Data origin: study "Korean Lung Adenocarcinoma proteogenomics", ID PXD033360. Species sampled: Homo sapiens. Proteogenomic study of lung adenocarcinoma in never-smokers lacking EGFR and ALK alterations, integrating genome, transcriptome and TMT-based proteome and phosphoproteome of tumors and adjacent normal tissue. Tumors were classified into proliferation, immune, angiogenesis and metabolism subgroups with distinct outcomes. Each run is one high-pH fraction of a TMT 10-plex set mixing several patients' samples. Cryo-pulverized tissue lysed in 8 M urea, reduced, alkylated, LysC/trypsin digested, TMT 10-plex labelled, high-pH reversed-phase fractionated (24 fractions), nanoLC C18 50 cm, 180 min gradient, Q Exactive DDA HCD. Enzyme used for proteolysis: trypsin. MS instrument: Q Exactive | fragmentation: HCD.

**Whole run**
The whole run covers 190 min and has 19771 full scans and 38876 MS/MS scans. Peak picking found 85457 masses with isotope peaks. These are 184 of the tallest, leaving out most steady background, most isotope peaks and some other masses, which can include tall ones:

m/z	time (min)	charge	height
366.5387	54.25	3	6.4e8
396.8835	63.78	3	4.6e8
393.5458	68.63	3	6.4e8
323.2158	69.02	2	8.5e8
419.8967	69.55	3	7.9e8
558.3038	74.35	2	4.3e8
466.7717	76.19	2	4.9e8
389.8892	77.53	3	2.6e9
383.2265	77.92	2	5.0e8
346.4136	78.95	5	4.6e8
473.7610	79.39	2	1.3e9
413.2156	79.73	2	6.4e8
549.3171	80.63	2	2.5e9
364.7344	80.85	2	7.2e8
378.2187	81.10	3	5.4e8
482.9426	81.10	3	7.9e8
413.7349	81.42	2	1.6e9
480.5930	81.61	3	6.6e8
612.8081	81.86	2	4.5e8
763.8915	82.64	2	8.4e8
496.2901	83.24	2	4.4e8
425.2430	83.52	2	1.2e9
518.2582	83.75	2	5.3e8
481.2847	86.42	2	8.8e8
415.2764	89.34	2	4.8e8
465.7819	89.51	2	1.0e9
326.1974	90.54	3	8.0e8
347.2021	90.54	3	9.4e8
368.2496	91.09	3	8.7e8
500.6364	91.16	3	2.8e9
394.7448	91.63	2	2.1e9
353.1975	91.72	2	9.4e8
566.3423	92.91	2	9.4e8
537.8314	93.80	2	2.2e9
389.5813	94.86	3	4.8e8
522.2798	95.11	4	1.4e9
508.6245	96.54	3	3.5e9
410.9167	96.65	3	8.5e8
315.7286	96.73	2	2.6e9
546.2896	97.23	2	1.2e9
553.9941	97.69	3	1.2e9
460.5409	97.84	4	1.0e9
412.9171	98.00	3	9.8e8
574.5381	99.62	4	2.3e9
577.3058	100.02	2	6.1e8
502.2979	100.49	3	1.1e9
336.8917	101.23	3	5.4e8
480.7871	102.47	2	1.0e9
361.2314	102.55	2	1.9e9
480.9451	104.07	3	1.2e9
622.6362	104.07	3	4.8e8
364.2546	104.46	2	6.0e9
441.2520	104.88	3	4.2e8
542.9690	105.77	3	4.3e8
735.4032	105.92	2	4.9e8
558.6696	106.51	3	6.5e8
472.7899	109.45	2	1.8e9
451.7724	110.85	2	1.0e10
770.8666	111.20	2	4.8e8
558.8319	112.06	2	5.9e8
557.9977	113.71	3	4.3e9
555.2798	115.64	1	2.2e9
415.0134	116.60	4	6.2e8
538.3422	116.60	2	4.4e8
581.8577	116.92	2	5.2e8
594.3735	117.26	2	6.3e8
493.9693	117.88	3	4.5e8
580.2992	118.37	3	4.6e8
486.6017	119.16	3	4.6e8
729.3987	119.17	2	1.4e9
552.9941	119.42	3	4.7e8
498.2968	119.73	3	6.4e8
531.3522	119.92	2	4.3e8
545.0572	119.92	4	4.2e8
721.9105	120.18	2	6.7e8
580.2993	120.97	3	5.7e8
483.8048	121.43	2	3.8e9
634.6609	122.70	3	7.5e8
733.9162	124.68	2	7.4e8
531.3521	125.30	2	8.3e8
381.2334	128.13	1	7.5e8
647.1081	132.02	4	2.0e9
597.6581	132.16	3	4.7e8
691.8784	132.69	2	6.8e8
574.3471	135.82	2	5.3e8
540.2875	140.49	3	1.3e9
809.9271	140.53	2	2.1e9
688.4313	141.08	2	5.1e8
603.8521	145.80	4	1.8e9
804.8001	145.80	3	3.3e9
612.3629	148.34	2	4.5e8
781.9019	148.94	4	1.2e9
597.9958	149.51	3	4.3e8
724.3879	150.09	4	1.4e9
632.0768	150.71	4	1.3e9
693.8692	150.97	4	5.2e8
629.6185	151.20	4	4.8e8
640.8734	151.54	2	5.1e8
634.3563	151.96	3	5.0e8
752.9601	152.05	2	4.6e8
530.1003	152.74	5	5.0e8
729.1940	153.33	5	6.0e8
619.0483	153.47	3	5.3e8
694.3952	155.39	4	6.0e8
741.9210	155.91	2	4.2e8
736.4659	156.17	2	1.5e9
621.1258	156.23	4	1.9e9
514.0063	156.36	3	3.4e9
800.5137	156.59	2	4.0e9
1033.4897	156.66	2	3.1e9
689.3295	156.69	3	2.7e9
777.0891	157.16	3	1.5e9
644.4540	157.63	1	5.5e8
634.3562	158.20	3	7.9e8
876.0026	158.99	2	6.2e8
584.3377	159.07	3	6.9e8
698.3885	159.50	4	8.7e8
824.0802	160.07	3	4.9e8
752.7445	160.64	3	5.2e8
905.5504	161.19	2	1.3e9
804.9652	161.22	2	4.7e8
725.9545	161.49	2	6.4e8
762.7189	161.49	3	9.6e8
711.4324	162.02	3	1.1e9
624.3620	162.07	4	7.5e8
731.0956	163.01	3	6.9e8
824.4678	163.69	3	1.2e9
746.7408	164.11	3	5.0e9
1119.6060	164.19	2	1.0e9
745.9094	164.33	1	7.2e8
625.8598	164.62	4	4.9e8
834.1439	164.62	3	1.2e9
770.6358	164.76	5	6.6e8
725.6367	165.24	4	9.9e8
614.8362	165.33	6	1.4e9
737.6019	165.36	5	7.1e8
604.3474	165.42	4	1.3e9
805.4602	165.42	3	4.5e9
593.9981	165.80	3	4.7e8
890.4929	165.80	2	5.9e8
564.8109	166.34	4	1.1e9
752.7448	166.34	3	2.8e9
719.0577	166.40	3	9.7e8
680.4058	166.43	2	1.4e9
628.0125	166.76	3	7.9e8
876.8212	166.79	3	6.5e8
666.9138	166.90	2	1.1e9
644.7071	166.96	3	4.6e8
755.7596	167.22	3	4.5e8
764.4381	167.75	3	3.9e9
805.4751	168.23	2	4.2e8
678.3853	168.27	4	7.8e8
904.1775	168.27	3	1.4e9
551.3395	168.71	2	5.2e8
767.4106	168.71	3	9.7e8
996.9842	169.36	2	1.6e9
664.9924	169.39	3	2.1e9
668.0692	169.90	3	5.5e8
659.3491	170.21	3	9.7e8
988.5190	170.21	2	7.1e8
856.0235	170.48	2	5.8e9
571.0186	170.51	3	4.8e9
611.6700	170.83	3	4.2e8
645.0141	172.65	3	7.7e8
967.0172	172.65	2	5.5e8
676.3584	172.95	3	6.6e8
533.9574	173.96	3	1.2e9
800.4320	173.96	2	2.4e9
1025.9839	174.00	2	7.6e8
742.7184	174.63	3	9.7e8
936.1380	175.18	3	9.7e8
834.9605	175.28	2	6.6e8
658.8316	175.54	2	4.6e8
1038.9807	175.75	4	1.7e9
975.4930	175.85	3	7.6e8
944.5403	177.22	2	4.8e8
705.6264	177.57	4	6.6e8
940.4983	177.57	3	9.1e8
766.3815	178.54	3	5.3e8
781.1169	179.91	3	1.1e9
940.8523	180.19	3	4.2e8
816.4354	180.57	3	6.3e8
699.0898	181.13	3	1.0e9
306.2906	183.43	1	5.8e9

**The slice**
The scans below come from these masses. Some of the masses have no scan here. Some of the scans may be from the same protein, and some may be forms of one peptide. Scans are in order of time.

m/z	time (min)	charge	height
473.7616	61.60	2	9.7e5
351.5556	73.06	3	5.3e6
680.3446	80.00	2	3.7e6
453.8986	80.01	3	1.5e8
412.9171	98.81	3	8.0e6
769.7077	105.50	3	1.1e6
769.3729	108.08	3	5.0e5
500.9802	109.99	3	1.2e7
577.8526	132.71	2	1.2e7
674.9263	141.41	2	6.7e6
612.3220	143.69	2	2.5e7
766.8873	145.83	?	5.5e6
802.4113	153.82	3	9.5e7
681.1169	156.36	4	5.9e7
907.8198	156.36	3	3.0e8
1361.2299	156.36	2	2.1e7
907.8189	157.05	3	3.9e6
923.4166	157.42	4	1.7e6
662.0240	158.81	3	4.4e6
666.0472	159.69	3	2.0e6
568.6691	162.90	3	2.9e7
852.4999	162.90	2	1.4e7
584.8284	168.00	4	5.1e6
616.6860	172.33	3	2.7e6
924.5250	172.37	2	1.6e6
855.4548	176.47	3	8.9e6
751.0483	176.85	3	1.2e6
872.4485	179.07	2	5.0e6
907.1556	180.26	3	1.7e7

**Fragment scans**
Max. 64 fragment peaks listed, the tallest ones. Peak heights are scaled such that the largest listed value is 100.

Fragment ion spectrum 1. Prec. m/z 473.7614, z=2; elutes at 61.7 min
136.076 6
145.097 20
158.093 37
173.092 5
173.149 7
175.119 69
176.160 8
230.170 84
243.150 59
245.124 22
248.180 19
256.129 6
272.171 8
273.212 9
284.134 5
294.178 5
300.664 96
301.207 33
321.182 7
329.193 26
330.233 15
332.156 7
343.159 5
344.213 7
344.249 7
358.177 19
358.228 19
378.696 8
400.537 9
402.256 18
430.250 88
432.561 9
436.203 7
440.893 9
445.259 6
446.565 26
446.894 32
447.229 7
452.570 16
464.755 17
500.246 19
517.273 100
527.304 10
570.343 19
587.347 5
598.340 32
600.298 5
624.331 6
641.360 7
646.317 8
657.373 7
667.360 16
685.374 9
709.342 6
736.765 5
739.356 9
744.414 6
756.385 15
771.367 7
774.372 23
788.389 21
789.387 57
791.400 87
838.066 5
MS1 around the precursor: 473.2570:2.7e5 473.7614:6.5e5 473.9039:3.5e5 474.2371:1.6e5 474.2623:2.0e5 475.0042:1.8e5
Candidates: {"[+229.1629]-AEPASSR": 0.95}
Fragment assignments: y1-NH3 158.093; y1 175.119; intact tag 230.170; y2-NH3 245.124; int. PAS 256.129; a1 273.212; b1 301.207; y3-NH3 332.156; int. PASS 343.159; a2 402.256; b2 430.250; precursor-H2O++ 464.755; y5-NH3 500.246; y5 517.273; b3 527.304; a4 570.343; b4 598.340; y6 646.317; a5 657.373; b5-H2O 667.360; b5 685.374

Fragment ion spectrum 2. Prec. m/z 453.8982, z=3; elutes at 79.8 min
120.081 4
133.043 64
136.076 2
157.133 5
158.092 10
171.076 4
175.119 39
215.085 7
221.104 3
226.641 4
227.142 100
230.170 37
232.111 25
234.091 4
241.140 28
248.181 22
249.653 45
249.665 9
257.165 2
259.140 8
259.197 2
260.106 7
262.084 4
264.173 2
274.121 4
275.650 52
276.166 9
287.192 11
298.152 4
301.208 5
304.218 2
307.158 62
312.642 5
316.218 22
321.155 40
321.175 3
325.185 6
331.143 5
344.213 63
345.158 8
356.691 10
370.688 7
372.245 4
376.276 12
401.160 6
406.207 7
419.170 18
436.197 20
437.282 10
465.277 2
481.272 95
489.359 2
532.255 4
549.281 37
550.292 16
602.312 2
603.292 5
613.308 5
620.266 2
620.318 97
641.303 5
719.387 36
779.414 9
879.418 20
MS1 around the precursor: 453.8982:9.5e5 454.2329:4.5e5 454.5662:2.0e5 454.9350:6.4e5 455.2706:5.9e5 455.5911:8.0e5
Candidates: {"[+229.1629]-GGHC[+57.0215]VALC[+57.0215]TR": 0.99}
Fragment assignments: immonium C(cam) 133.043; y1-NH3 158.092; y1 175.119; intact tag 230.170; int. C[+57.0215]V-CO 232.111; int. C[+57.0215]T-CO 234.091; b3++ 241.140; y2-NH3 259.140; a1 259.197; int. C[+57.0215]V 260.106; int. C[+57.0215]T 262.084; int. LC[+57.0215] 274.121; y2 276.166; b1 287.192; a2 316.218; b4++ 321.155; int. C[+57.0215]VA 331.143; b2 344.213; int. ALC[+57.0215] 345.158; b5++ 370.688; b6++ 406.207; y3-NH3 419.170; y3 436.197; b3 481.272; y4-NH3 532.255; y4 549.281; y5-H2O 602.312; y5-NH3 603.292; a4 613.308; y5 620.318; b4 641.303; y6 719.387; y7 879.418

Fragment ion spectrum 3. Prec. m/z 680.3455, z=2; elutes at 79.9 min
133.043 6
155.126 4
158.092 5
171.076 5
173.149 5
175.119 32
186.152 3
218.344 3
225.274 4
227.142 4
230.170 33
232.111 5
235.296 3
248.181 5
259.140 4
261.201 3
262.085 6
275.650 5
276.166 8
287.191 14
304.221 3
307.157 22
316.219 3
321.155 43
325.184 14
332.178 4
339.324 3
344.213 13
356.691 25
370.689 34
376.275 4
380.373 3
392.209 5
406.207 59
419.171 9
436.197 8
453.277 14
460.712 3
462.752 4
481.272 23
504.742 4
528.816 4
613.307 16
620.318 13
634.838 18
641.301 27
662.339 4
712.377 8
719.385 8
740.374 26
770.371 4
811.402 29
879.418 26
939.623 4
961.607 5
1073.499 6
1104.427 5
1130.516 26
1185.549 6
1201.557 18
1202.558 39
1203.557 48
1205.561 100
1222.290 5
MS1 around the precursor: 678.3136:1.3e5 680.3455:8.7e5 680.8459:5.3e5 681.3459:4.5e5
Same neutral mass as scan 2, in a different charge state and at about the same time. The peaks in common include that scan's b5++, b6++, y1, y2, y3, y5, y6 and y7.
Candidates: {"[+229.1629]-GGHC[+57.0215]VALC[+57.0215]TR": 0.99}
Fragment assignments: immonium C(cam) 133.043; y1-NH3 158.092; y1 175.119; intact tag 230.170; y2-NH3 259.140; int. C[+57.0215]T 262.085; y2 276.166; b1 287.191; a2 316.219; b2 344.213; b5++ 370.689; b6++ 406.207; y3-NH3 419.171; y3 436.197; a3 453.277; b7++ 462.752; b3 481.272; a4 613.307; y5 620.318; b4 641.301; a5 712.377; y6 719.385; b5 740.374; b6 811.402; y7 879.418; y9 1073.499

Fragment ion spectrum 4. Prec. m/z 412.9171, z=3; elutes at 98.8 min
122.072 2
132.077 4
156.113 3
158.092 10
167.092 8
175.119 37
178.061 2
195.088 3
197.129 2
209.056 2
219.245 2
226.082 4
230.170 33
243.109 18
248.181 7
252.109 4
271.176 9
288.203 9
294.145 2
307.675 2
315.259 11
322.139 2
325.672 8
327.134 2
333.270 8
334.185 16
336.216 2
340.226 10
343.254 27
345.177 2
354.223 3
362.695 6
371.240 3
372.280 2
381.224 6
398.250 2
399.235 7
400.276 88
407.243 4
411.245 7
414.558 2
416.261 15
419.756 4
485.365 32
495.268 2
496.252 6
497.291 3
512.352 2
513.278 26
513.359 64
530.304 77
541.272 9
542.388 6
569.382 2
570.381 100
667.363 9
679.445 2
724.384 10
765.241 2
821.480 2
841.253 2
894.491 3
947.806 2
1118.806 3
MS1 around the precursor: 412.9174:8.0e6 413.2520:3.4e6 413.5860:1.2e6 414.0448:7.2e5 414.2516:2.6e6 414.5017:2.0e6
Candidates: {"[+229.1629]-LGLGHNQIR": 0.99}
Fragment assignments: y1-NH3 158.092; int. GH-CO 167.092; y1 175.119; int. GH 195.088; intact tag 230.170; int. NQ 243.109; int. HN 252.109; y2-NH3 271.176; y2 288.203; a1 315.259; y5-NH3++ 325.672; y5++ 334.185; b1 343.254; b5++ 354.223; y6++ 362.695; a2 372.280; y3-H2O 398.250; y3-NH3 399.235; b2 400.276; precursor-NH3+++ 407.243; b6++ 411.245; y3 416.261; a3 485.365; y4-NH3 513.278; b3 513.359; y4 530.304; a4 542.388; b4 570.381; y5 667.363; y6 724.384; b6 821.480; y8 894.491

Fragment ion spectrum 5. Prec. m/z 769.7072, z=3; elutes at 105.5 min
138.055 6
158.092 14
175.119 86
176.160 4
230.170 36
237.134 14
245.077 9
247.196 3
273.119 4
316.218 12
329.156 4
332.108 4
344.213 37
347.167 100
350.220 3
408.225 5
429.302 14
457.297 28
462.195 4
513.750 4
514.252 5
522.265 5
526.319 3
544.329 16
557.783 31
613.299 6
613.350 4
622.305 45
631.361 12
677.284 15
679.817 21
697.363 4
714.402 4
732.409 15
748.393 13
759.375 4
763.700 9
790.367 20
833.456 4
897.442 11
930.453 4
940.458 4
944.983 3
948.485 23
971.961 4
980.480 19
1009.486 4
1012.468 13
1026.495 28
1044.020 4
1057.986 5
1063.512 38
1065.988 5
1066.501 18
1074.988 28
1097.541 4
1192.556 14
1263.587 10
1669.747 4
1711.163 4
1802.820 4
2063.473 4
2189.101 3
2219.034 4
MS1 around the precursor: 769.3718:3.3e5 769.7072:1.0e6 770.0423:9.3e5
Candidates: {"[+229.1629]-NLSSTTDDEAPRLSQN[+0.9840]GDR isolated at M+1": 0.90}
Fragment assignments: y1-NH3 158.092; y1 175.119; intact tag 230.170; int. DE 245.077; y2-NH3 273.119; a1 316.218; y3-H2O 329.156; int. TDD 332.108; b1 344.213; y3 347.167; a2 429.302; b2 457.297; y4 462.195; y9-NH3++ 513.750; y9-NH3++ isotope 514.252; y9++ 522.265; b3-H2O 526.319; b3 544.329; y10++ 557.783; y11-H2O++ 613.299; b4-H2O 613.350; y11++ 622.305; b4 631.361; y6 677.284; y12++ 679.817; int. PRLSQN[+0.9840] 697.363; b5-H2O 714.402; b5 732.409; precursor-NH3+++ 763.700; y7 790.367; b6 833.456; b7 948.485; b16-NH3++ 971.961; b16++ 980.480; y9-NH3 1026.495; b18-NH3++ 1057.986; b8 1063.512; b18++ 1066.501; y10-NH3 1097.541; b9 1192.556; b10 1263.587

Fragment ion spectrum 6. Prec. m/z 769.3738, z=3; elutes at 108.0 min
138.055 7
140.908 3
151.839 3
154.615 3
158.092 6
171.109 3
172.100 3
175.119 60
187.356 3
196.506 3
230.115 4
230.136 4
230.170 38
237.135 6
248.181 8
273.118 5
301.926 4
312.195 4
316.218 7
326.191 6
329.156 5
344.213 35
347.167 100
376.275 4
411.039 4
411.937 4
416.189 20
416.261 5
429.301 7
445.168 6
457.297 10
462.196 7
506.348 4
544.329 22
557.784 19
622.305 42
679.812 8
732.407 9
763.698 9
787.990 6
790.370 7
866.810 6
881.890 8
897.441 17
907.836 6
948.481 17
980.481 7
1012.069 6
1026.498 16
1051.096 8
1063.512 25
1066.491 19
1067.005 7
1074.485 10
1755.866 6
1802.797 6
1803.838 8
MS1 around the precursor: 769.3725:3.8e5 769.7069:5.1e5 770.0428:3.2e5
Candidates: {"[+229.1629]-NLSSTTDDEAPRLSQN[+0.9840]GDR": 0.99}
Fragment assignments: y1-NH3 158.092; y1 175.119; intact tag 230.170; y2-NH3 273.118; a1 316.218; y3-H2O 329.156; b1 344.213; y3 347.167; a2 429.301; y4-NH3 445.168; b2 457.297; y4 462.196; b3 544.329; y10++ 557.784; y11++ 622.305; y12++ 679.812; b5 732.407; precursor-NH3+++ 763.698; y7 790.370; y16++ 881.890; b7 948.481; b16++ 980.481; y9-NH3 1026.498; b8 1063.512; b18++ 1066.491

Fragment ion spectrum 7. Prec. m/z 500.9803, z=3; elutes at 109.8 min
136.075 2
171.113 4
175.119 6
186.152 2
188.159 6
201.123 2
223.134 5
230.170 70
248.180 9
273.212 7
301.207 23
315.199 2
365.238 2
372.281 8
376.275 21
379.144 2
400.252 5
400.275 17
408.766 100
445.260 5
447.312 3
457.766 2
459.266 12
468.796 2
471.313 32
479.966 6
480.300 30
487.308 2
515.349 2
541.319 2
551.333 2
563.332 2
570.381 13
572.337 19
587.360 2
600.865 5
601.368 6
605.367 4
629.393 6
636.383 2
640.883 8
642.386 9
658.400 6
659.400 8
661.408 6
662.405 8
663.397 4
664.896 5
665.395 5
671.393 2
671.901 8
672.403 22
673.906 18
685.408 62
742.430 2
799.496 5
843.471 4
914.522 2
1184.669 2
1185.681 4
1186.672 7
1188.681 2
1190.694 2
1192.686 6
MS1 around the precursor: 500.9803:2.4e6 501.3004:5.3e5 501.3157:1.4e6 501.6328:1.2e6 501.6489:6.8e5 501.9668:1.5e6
Candidates: {"[+229.1629]-AVAVDLGNRK[+229.1629]": 0.99}
Fragment assignments: int. VA 171.113; intact tag 230.170; a1 273.212; b1 301.207; y3-NH3++ 315.199; a2 372.281; y1 376.275; y5-NH3++ 400.252; b2 400.275; y5++ 408.766; y6-NH3++ 457.766; b3 471.313; y2-NH3 515.349; y8++ 551.333; b9++ 563.332; b4 570.381; y9++ 600.865; y9++ isotope 601.368; y3-NH3 629.393; b5 685.408; y5-NH3 799.496; y6-NH3 914.522

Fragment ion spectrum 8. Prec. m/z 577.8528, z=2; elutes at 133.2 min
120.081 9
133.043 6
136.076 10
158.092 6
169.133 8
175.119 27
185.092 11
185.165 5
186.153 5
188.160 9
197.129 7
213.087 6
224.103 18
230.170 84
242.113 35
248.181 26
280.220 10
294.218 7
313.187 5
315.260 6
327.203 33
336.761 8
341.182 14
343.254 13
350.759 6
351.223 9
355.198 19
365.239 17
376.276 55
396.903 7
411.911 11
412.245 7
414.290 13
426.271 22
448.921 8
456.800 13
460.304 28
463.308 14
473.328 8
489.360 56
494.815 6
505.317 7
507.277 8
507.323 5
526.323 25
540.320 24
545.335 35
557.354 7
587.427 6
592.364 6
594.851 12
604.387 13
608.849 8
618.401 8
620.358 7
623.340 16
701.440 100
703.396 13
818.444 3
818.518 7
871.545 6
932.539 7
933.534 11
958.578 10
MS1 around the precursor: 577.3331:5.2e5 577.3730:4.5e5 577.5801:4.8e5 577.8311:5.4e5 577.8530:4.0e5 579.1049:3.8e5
Candidates: {"VPSGLPDLK[+229.1629]": 0.99}
Fragment assignments: a2 169.133; b2 197.129; int. PSG-H2O 224.103; intact tag 230.170; int. PSG 242.113; a4 313.187; b4 341.182; y4++ 351.223; int. PSGL 355.198; y1 376.276; y2 489.360; y3 604.387; y4 701.440; y6 871.545; y7 958.578

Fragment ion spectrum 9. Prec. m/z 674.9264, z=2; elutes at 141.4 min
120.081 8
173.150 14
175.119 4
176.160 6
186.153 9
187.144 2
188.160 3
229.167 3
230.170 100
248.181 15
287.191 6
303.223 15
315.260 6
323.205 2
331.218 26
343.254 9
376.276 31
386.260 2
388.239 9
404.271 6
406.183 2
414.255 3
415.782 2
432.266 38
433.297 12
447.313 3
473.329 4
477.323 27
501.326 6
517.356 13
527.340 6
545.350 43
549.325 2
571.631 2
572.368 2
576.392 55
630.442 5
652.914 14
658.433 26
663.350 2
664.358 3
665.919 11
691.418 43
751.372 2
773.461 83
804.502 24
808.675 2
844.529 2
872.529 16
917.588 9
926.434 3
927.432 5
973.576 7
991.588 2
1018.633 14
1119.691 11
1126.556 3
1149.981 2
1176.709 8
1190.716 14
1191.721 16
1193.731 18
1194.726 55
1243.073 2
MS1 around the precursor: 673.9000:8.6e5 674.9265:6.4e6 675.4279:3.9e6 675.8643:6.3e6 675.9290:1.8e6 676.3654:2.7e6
Candidates: {"[+229.1629]-TTLVESLK[+229.1629]": 0.90}
Fragment assignments: intact tag 230.170; a1 303.223; b1 331.218; y1 376.276; a2 404.271; b2-H2O 414.255; b2 432.266; a3 517.356; b3-H2O 527.340; b3 545.350; y3 576.392; precursor-H2O++ 665.919; b5 773.461; y5 804.502; y6 917.588; b7 973.576; y7 1018.633

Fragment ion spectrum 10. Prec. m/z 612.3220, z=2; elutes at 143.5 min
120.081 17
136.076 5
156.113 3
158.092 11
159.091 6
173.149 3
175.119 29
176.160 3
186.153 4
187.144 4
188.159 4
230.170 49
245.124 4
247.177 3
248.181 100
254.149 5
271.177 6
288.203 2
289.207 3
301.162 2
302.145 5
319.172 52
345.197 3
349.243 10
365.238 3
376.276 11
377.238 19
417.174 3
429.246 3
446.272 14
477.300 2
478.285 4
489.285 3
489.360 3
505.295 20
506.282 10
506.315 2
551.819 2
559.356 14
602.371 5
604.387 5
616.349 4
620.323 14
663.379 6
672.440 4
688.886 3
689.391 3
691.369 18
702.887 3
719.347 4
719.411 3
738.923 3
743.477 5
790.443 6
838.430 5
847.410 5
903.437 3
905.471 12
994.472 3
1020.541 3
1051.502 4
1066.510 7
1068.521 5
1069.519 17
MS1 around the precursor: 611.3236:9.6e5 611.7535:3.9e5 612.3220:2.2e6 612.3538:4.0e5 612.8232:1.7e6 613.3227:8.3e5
Candidates: {"[+229.1629]-FQWVDGSR": 0.99}
Fragment assignments: immonium F 120.081; y1-NH3 158.092; immonium W 159.091; y1 175.119; intact tag 230.170; y2-NH3 245.124; y3-H2O 301.162; y3-NH3 302.145; y3 319.172; a1 349.243; b1 377.238; y4-NH3 417.174; a2 477.300; b2 505.295; a3 663.379; y6 719.347; b4 790.443; y7 847.410; b5 905.471

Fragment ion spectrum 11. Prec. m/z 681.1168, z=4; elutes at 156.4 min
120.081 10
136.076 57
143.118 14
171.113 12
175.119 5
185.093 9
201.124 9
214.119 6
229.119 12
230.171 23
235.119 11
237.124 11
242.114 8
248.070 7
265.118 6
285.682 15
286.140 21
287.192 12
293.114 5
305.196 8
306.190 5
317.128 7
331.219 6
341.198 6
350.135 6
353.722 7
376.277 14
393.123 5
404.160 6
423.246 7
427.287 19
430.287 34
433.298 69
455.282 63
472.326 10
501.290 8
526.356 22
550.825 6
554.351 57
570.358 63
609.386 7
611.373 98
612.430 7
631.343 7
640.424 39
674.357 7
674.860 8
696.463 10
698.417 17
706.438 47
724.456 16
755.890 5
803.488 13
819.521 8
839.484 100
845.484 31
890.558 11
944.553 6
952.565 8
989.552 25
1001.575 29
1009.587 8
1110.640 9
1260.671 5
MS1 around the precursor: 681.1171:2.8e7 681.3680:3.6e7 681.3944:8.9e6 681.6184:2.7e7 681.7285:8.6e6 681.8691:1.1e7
Candidates: {"[+229.1629]-GPAVGIDLGTTYSC[+57.0215]VGVFQHGK[+229.1629]": 0.99}
Fragment assignments: immonium F 120.081; immonium Y 136.076; int. AV-CO 143.118; int. AV 171.113; int. ID-CO 201.124; int. ID 229.119; intact tag 230.171; int. TY-CO 237.124; int. SC[+57.0215] 248.070; int. TY 265.118; y3++ 285.682; int. GID 286.140; b1 287.192; int. C[+57.0215]VG 317.128; y4-NH3++ 341.198; y1 376.277; int. SC[+57.0215]VG 404.160; y5++ 423.246; a3 427.287; y2 433.298; b3 455.282; y7++ 501.290; a4 526.356; y8++ 550.825; b4 554.351; y3 570.358; b5 611.373; y10++ 674.357; y10++ isotope 674.860; a6 696.463; y4 698.417; b6 724.456; y11++ 755.890; b7 839.484; y5 845.484; y6 944.553; b8 952.565; y7 1001.575; b9 1009.587; b10 1110.640; y9 1260.671

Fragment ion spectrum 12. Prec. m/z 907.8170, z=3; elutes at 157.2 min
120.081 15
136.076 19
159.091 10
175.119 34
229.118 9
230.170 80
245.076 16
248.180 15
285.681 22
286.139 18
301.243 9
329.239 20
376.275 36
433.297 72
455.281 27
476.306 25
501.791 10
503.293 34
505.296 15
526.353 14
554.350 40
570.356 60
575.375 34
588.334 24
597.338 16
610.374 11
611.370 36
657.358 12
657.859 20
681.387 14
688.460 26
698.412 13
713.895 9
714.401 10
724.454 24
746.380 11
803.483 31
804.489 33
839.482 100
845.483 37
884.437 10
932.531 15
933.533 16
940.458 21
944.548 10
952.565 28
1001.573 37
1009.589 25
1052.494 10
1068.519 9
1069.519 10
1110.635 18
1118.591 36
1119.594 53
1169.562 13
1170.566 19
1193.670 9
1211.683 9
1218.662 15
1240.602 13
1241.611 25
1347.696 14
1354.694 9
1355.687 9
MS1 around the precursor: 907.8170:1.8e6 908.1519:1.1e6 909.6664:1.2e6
Same neutral mass as scan 11, in a different charge state. Recurring here: that scan's y1, y2, y3, y3++, y4, y5, y6 and y7.
Candidates: {"[+229.1629]-GPAVGIDLGTTYSC[+57.0215]VGVFQHGK[+229.1629]": 0.99}
Fragment assignments: immonium F 120.081; immonium Y 136.076; int. ID 229.118; intact tag 230.170; y3++ 285.681; int. GID 286.139; y1 376.275; y2 433.297; b3 455.281; a4 526.353; b4 554.350; y3 570.356; b5 611.370; y4-NH3 681.387; y4 698.412; b6 724.454; b7 839.482; y5 845.483; y6 944.548; b8 952.565; y7 1001.573; b9 1009.589; b10 1110.635; b11-H2O 1193.670; b11 1211.683; y10 1347.696

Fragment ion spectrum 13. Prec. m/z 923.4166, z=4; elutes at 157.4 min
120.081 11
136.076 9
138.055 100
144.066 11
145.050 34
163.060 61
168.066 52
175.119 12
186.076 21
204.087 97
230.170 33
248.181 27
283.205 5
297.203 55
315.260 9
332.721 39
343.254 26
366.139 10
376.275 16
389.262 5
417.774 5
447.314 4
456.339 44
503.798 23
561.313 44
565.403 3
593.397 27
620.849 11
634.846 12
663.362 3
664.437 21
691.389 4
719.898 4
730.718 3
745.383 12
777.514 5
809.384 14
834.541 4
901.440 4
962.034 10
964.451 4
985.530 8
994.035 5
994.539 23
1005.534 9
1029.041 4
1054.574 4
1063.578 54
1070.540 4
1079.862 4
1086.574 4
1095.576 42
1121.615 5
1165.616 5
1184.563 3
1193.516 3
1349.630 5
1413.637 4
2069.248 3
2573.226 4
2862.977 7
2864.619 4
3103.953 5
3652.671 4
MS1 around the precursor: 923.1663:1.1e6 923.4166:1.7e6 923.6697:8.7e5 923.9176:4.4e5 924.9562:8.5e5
Candidates: {"[+229.1629]-LLHALGGDDFLGM[+15.9949]LN[+1702.5813]R isolated at M+1": 0.90}
Fragment assignments: immonium F 120.081; oxonium HexNAc fragment 138.055; oxonium HexNAc fragment 144.066; oxonium HexNAc-2H2O 168.066; y1 175.119; oxonium HexNAc-H2O 186.076; oxonium HexNAc 204.087; intact tag 230.170; b3++ 297.203; a1 315.260; b4++ 332.721; b1 343.254; oxonium HexHexNAc 366.139; b5++ 389.262; b6++ 417.774; b2 456.339; b8++ 503.798; b9++ 561.313; a3 565.403; b3 593.397; b10++ 634.846; b4 664.437; b11++ 691.389; b12++ 719.898; Y1+++ 730.718; b5 777.514; b6 834.541; y8-NH3 964.451; Y0++ 994.035; Y0++ isotope 994.539; Y1++ 1095.576; b9 1121.615; y11-NH3 1193.516

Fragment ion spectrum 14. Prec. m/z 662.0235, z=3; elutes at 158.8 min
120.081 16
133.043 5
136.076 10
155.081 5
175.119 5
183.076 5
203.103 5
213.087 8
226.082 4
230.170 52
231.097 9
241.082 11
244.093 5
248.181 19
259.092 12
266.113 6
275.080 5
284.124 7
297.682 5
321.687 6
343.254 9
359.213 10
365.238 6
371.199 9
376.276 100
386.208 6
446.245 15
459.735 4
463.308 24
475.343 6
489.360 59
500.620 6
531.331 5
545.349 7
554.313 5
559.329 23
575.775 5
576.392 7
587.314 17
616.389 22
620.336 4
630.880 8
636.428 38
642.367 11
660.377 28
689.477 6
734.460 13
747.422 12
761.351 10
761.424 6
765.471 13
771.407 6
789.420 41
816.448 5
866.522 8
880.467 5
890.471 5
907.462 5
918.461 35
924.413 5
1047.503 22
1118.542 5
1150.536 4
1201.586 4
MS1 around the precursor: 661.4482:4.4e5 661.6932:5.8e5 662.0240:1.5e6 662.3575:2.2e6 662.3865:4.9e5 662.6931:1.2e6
Candidates: {"[+229.1629]-ESLTEEEATEFLK[+229.1629]": 0.99}
Fragment assignments: immonium F 120.081; int. TE-CO 203.103; int. TE-H2O 213.087; intact tag 230.170; int. TE 231.097; int. EE-H2O 241.082; int. EE 259.092; b1 359.213; y1 376.276; b2 446.245; y2 489.360; a3 531.331; b3 559.329; y3 636.428; b4-H2O 642.367; b4 660.377; a5 761.424; y4 765.471; b5-H2O 771.407; b5 789.420; y5 866.522; a6 890.471; b6 918.461; b7 1047.503; b8 1118.542; b9-H2O 1201.586

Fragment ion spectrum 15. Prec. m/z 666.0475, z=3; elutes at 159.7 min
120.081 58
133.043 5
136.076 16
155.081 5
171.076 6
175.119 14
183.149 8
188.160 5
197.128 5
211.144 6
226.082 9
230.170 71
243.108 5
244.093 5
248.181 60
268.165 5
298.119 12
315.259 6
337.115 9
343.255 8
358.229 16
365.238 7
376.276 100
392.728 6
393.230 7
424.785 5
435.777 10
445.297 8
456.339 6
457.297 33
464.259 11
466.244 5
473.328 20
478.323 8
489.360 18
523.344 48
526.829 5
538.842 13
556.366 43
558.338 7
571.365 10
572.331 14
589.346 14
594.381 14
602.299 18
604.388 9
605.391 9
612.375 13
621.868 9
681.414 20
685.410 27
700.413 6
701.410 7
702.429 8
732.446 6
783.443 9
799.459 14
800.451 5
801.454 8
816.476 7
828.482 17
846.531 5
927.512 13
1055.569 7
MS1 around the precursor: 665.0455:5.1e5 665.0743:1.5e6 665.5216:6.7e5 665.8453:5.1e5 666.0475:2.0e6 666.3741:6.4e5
Candidates: {"[+229.1629]-QVVENQQLFSAFK[+229.1629]": 0.99}
Fragment assignments: immonium F 120.081; int. EN-H2O 226.082; intact tag 230.170; int. NQ 243.108; int. EN 244.093; b1 358.229; y1 376.276; b2 457.297; y2 523.344; b3 556.366; y3 594.381; y4 681.414; b4 685.410; b5 799.459; y5 828.482; b6 927.512; b7 1055.569

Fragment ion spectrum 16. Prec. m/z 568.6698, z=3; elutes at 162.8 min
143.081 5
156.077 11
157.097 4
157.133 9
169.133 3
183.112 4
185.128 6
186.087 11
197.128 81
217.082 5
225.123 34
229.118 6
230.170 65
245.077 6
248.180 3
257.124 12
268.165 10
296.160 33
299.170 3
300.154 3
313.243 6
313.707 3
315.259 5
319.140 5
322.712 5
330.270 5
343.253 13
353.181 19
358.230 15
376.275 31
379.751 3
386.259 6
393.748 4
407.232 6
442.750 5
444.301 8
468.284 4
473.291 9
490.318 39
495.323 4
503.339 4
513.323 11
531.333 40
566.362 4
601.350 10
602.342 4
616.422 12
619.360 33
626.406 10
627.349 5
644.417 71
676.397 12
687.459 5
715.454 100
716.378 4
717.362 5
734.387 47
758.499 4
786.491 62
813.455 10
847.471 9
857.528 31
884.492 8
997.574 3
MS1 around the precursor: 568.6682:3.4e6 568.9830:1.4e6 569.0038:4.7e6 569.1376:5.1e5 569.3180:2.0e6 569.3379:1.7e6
Candidates: {"[+229.1629]-LTSLAAALDENK[+229.1629]": 0.99}
Fragment assignments: int. AA 143.081; int. LA-CO 157.133; int. LA 185.128; int. DE-CO 217.082; int. LD 229.118; intact tag 230.170; int. DE 245.077; int. ALD 300.154; a1 315.259; b1 343.253; y1 376.275; b2 444.301; y2-NH3 473.291; y2 490.318; a3 503.339; b3-H2O 513.323; b3 531.333; y3-H2O 601.350; a4 616.422; y3 619.360; b4-H2O 626.406; b4 644.417; a5 687.459; b5 715.454; y4-H2O 716.378; y4-NH3 717.362; y4 734.387; a6 758.499; b6 786.491; y5 847.471; b7 857.528

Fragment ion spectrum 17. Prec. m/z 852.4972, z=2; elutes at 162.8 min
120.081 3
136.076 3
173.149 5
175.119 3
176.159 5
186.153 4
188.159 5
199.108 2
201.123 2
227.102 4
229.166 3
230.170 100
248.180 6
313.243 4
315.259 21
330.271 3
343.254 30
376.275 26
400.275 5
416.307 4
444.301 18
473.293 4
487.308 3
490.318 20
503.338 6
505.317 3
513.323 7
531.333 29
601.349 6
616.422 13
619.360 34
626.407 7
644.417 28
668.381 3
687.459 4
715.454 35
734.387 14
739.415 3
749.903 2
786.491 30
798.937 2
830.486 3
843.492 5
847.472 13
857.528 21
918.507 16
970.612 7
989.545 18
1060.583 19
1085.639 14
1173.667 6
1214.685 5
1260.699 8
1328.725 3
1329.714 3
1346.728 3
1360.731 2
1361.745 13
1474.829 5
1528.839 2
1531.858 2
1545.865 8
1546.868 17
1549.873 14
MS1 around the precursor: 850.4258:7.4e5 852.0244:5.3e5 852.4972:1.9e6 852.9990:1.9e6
The same neutral mass as scan 16, at another charge and at about the same time. Shared peaks include scan 16's b5, b6, b7, y1, y2, y3, y4 and y5.
Candidates: {"[+229.1629]-LTSLAAALDENK[+229.1629]": 0.99}
Fragment assignments: int. SL 201.123; intact tag 230.170; a1 315.259; b1 343.254; y1 376.275; a2 416.307; b2 444.301; y2-NH3 473.293; y2 490.318; a3 503.338; b3-H2O 513.323; b3 531.333; y3-H2O 601.349; a4 616.422; y3 619.360; b4-H2O 626.407; b4 644.417; a5 687.459; b5 715.454; y4 734.387; b6 786.491; precursor-H2O++ 843.492; y5 847.472; b7 857.528; y6 918.507; b8 970.612; y7 989.545; y8 1060.583; b9 1085.639; y9 1173.667; b10 1214.685; y10 1260.699; b11 1328.725; y11 1361.745

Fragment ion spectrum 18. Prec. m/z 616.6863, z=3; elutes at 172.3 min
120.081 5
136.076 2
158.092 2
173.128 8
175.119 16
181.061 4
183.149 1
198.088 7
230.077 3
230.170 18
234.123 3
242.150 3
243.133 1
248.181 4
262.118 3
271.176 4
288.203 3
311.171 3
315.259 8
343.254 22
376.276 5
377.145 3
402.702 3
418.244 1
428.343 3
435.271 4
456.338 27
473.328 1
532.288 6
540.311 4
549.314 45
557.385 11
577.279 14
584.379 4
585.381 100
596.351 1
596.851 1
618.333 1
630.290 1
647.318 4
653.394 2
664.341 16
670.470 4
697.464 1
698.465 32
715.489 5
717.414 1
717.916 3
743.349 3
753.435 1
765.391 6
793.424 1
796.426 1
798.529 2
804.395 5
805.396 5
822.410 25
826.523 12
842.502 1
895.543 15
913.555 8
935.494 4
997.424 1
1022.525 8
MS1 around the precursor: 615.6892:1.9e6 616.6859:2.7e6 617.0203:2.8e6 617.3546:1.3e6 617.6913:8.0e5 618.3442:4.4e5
Candidates: {"[+229.1629]-LLELQSIGTN[+0.9840]NFLR": 0.99}
Fragment assignments: immonium F 120.081; y1-NH3 158.092; y1 175.119; int. N[+0.9840]N 230.077; intact tag 230.170; int. NF-CO 234.123; int. LQ 242.150; int. LE 243.133; int. NF 262.118; y2-NH3 271.176; y2 288.203; a1 315.259; b1 343.254; int. N[+0.9840]NF 377.145; y7-H2O++ 402.702; y3-NH3 418.244; a2 428.343; y3 435.271; b2 456.338; y4-NH3 532.288; y4 549.314; a3 557.385; b3 585.381; y5-NH3 647.318; y5 664.341; a4 670.470; b4 698.465; y6 765.391; a5 798.529; y7-H2O 804.395; y7-H2O isotope 805.396; y7 822.410; b5 826.523; b6-H2O 895.543; b6 913.555; y8 935.494; y9 1022.525

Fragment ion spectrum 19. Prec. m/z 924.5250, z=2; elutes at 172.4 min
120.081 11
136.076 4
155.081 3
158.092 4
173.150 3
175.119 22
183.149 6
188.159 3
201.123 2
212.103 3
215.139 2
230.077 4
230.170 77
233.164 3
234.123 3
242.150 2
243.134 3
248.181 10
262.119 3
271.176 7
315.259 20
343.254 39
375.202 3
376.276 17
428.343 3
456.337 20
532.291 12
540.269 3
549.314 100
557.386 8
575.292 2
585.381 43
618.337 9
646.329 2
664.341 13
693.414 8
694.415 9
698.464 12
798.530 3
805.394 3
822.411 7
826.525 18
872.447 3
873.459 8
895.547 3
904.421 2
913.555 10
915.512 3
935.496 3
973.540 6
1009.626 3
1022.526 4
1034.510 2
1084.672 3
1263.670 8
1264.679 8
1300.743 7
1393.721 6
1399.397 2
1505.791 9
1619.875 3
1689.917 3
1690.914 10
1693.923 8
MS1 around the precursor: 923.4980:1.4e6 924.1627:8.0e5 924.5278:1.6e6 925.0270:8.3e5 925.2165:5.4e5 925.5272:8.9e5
Same neutral mass as scan 18, at another charge and at about the same time. The peaks in common include that scan's b5, b6, y1, y4, y5, y7, y8 and y9.
Candidates: {"[+229.1629]-LLELQSIGTN[+0.9840]NFLR": 0.99}
Fragment assignments: immonium F 120.081; y1-NH3 158.092; y1 175.119; int. SI 201.123; int. LE-CO 215.139; int. N[+0.9840]N 230.077; intact tag 230.170; int. NF-CO 234.123; int. LQ 242.150; int. LE 243.134; int. NF 262.119; y2-NH3 271.176; a1 315.259; b1 343.254; int. NFL 375.202; a2 428.343; b2 456.337; y4-NH3 532.291; y4 549.314; a3 557.386; b3 585.381; y5 664.341; b4 698.464; a5 798.530; y7 822.411; b5 826.525; b6-H2O 895.547; b6 913.555; precursor-H2O++ 915.512; y8 935.496; y9 1022.526; y11 1263.670; y11 isotope 1264.679; y13 1505.791

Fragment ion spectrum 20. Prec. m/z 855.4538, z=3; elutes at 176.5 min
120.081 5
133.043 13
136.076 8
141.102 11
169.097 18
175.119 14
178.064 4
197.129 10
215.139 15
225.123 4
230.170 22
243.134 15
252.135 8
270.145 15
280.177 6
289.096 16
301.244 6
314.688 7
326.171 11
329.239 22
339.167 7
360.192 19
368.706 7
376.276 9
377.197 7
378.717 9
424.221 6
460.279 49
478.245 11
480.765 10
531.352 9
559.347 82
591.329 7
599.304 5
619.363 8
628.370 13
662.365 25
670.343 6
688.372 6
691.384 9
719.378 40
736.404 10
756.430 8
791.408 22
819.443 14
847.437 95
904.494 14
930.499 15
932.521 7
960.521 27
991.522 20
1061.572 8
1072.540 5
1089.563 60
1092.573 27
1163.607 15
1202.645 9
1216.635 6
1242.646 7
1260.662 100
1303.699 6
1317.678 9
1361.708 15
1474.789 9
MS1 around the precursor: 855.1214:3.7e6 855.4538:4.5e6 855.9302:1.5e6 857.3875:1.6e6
Candidates: {"[+229.1629]-VMVC[+57.0215]QLEITPATSLEALTMAR isolated at M+1": 0.99}
Fragment assignments: immonium C(cam) 133.043; int. PA-CO 141.102; int. PA 169.097; y1 175.119; int. IT-H2O 197.129; int. IT 215.139; int. LE-H2O 225.123; intact tag 230.170; int. LE 243.134; int. TPA-H2O 252.135; int. TPA 270.145; int. C[+57.0215]Q 289.096; a1 301.244; b1 329.239; y3 377.197; b2 460.279; y4 478.245; a3 531.352; b3 559.347; y5 591.329; int. PATSLE 599.304; y6 662.365; a4 691.384; b4 719.378; y7 791.408; a5 819.443; b5 847.437; y8 904.494; a6 932.521; b6 960.521; y9 991.522; a7 1061.572; b7-NH3 1072.540; b7 1089.563; y10 1092.573; y11 1163.607; b8 1202.645; y12-H2O 1242.646; y12 1260.662; b9 1303.699; y13 1361.708; y14 1474.789

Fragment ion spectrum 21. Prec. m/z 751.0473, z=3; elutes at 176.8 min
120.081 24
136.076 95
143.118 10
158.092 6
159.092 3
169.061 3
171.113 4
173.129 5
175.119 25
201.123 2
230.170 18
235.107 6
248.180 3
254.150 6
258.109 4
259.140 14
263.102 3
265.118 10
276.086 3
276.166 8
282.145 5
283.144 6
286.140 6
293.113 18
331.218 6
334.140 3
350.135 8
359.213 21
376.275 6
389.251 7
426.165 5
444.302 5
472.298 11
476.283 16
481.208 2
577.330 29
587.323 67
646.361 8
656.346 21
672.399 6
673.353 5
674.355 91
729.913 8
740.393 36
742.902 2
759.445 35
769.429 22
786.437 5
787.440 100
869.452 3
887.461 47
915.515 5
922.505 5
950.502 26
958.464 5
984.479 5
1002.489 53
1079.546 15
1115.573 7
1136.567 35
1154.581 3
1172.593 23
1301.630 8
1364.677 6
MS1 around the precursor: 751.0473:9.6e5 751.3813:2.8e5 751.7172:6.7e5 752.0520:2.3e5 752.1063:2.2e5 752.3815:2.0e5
Candidates: {"[+229.1629]-EIDSLYEGIDFYTSITR": 0.99}
Fragment assignments: immonium F 120.081; immonium Y 136.076; int. GI-CO 143.118; y1-NH3 158.092; int. GI 171.113; int. SL-CO 173.129; y1 175.119; int. SL 201.123; intact tag 230.170; int. DF-CO 235.107; y2-NH3 259.140; int. DF 263.102; int. YT 265.118; y2 276.166; int. GID 286.140; int. YE 293.113; a1 331.218; int. YEG 350.135; b1 359.213; y3 389.251; int. DFY 426.165; a2 444.302; b2 472.298; y4 476.283; y5 577.330; b3 587.323; a4 646.361; b4-H2O 656.346; b4 674.355; y6 740.393; a5 759.445; b5-H2O 769.429; b5 787.440; y7-H2O 869.452; y7 887.461; a6 922.505; b6 950.502; y8-H2O 984.479; y8 1002.489; b7 1079.546; y9 1115.573; b8 1136.567; y10-H2O 1154.581; y10 1172.593; y11 1301.630; b10 1364.677

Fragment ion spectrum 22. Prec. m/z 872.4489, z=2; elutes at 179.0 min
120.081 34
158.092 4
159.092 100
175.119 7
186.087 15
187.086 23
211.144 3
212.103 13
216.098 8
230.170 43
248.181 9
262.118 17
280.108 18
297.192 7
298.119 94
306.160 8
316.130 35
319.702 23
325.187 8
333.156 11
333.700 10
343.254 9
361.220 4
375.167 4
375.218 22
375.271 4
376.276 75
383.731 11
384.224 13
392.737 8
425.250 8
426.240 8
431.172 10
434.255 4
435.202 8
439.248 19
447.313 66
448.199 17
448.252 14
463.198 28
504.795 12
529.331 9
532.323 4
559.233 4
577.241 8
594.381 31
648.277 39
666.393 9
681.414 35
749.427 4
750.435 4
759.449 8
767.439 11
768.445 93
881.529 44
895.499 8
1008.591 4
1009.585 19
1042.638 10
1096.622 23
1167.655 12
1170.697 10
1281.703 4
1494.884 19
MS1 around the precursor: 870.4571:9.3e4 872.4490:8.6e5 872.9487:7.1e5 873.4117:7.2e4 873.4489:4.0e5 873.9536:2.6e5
Candidates: {"[+42.0106]-SWFNASQLSSFAK[+229.1629]": 0.99}
Fragment assignments: immonium F 120.081; int. NA-CO 158.092; immonium W 159.092; int. NA 186.087; int. SQ 216.098; intact tag 230.170; int. FN 262.118; b2-H2O 298.119; b2 316.130; int. FNA 333.156; y1 376.276; a3 435.202; y2 447.313; int. WFN 448.199; b3 463.198; b4-H2O 559.233; b4 577.241; y3 594.381; b5 648.277; y4 681.414; y5-H2O 750.435; y5 768.445; y6 881.529; y7 1009.585; y8 1096.622; y9 1167.655; y10 1281.703

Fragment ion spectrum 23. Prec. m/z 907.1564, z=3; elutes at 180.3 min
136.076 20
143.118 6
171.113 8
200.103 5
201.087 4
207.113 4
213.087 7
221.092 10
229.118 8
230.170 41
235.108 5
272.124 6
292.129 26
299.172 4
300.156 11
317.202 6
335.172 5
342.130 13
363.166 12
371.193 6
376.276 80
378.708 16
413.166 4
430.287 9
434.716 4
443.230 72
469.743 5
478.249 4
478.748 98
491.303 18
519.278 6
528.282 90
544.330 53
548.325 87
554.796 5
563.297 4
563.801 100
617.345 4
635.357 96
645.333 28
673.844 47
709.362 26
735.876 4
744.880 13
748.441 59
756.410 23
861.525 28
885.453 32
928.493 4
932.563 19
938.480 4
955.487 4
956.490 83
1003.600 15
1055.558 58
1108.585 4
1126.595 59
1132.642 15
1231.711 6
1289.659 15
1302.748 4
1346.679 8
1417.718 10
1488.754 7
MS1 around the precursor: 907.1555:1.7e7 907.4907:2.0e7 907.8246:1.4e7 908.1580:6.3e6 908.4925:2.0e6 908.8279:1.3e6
Candidates: {"[+229.1629]-SINPDEAVAYGAAVQ[+0.9840]AAILSGDK[+229.1629]": 0.99}
Fragment assignments: immonium Y 136.076; int. AV-CO 143.118; int. AV 171.113; int. GAA 200.103; int. EA 201.087; int. AY-CO 207.113; int. PD 213.087; int. YG 221.092; int. VQ[+0.9840] 229.118; intact tag 230.170; int. AY 235.108; int. Q[+0.9840]AA 272.124; int. AYG 292.129; int. GAAV 299.172; int. EAV 300.156; b1 317.202; int. PDE 342.130; int. AYGA 363.166; int. EAVA 371.193; y1 376.276; int. PDEA 413.166; b2 430.287; y2 491.303; b3 544.330; y3 548.325; y4-H2O 617.345; y4 635.357; y5 748.441; b5 756.410; y6 861.525; b6 885.453; a7 928.493; y7 932.563; b7-H2O 938.480; b7 956.490; y8 1003.600; b8 1055.558; b9-H2O 1108.585; b9 1126.595; y9 1132.642; y10 1231.711; b10 1289.659; y11 1302.748; b11 1346.679; b12 1417.718; b13 1488.754

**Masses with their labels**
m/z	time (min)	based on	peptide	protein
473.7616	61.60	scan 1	[+229.1629]-AEPASSR	LAD1
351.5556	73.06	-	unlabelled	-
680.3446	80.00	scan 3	[+229.1629]-GGHC[+57.0215]VALC[+57.0215]TR	PRG2
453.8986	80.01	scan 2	[+229.1629]-GGHC[+57.0215]VALC[+57.0215]TR	PRG2
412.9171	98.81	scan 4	[+229.1629]-LGLGHNQIR	BGN
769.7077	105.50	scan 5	[+229.1629]-NLSSTTDDEAPRLSQN[+0.9840]GDR isolated at M+1	LAD1
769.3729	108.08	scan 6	[+229.1629]-NLSSTTDDEAPRLSQN[+0.9840]GDR	LAD1
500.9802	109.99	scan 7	[+229.1629]-AVAVDLGNRK[+229.1629]	PNPT1
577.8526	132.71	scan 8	VPSGLPDLK[+229.1629]	BGN
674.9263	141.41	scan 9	[+229.1629]-TTLVESLK[+229.1629]	DAPK1
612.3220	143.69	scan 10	[+229.1629]-FQWVDGSR	PRG2
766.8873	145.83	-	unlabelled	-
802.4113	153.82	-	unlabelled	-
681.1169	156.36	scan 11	[+229.1629]-GPAVGIDLGTTYSC[+57.0215]VGVFQHGK[+229.1629]	HSPA8
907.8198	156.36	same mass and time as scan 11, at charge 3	[+229.1629]-GPAVGIDLGTTYSC[+57.0215]VGVFQHGK[+229.1629]	HSPA8
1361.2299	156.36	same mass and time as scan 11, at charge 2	[+229.1629]-GPAVGIDLGTTYSC[+57.0215]VGVFQHGK[+229.1629]	HSPA8
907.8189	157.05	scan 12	[+229.1629]-GPAVGIDLGTTYSC[+57.0215]VGVFQHGK[+229.1629]	HSPA8
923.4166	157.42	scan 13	[+229.1629]-LLHALGGDDFLGM[+15.9949]LN[+1702.5813]R isolated at M+1	PCYOX1
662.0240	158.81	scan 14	[+229.1629]-ESLTEEEATEFLK[+229.1629]	DAPK1
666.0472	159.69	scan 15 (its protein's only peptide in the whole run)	[+229.1629]-QVVENQQLFSAFK[+229.1629]	MTCL1 (rests on one peptide)
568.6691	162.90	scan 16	[+229.1629]-LTSLAAALDENK[+229.1629]	LETM1
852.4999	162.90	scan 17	[+229.1629]-LTSLAAALDENK[+229.1629]	LETM1
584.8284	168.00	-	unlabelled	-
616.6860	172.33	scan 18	[+229.1629]-LLELQSIGTN[+0.9840]NFLR	LETM1
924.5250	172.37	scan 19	[+229.1629]-LLELQSIGTN[+0.9840]NFLR	LETM1
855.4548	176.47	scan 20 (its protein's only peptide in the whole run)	[+229.1629]-VMVC[+57.0215]QLEITPATSLEALTMAR isolated at M+1	RBKS (rests on one peptide)
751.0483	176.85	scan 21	[+229.1629]-EIDSLYEGIDFYTSITR	HSPA8 (or a close relative)
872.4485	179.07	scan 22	[+42.0106]-SWFNASQLSSFAK[+229.1629]	TMF1
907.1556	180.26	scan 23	[+229.1629]-SINPDEAVAYGAAVQ[+0.9840]AAILSGDK[+229.1629]	HSPA8

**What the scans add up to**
- Scans 1, 5 and 6: 2 peptides of Ladinin-1 (LAD1, O00515). These scans cover residues 36-54 and 455-461 of its 517 residues.
- Scans 2, 3 and 10: 2 peptides of Bone marrow proteoglycan (PRG2, P13727). These scans cover residues 172-179 and 194-203 of its 222 residues.
- Scans 4 and 8: 2 peptides of Biglycan (BGN, P21810). These scans cover residues 258-266 and 292-300 of its 368 residues.
- Scans 9 and 14: 2 peptides of Death-associated protein kinase 1 (DAPK1, P53355). These scans cover residues 109-121 and 701-708 of its 1430 residues.
- Scans 11, 12, 21 and 23: 3 peptides of Heat shock cognate 71 kDa protein (HSPA8, P11142). These scans cover residues 4-25, 283-299 and 362-384 of its 646 residues. 1 of the peptides could also come from a close relative.
- Scans 16, 17, 18 and 19: 2 peptides of Mitochondrial proton/calcium exchanger protein (LETM1, O95202). These scans cover residues 332-345 and 668-679 of its 739 residues.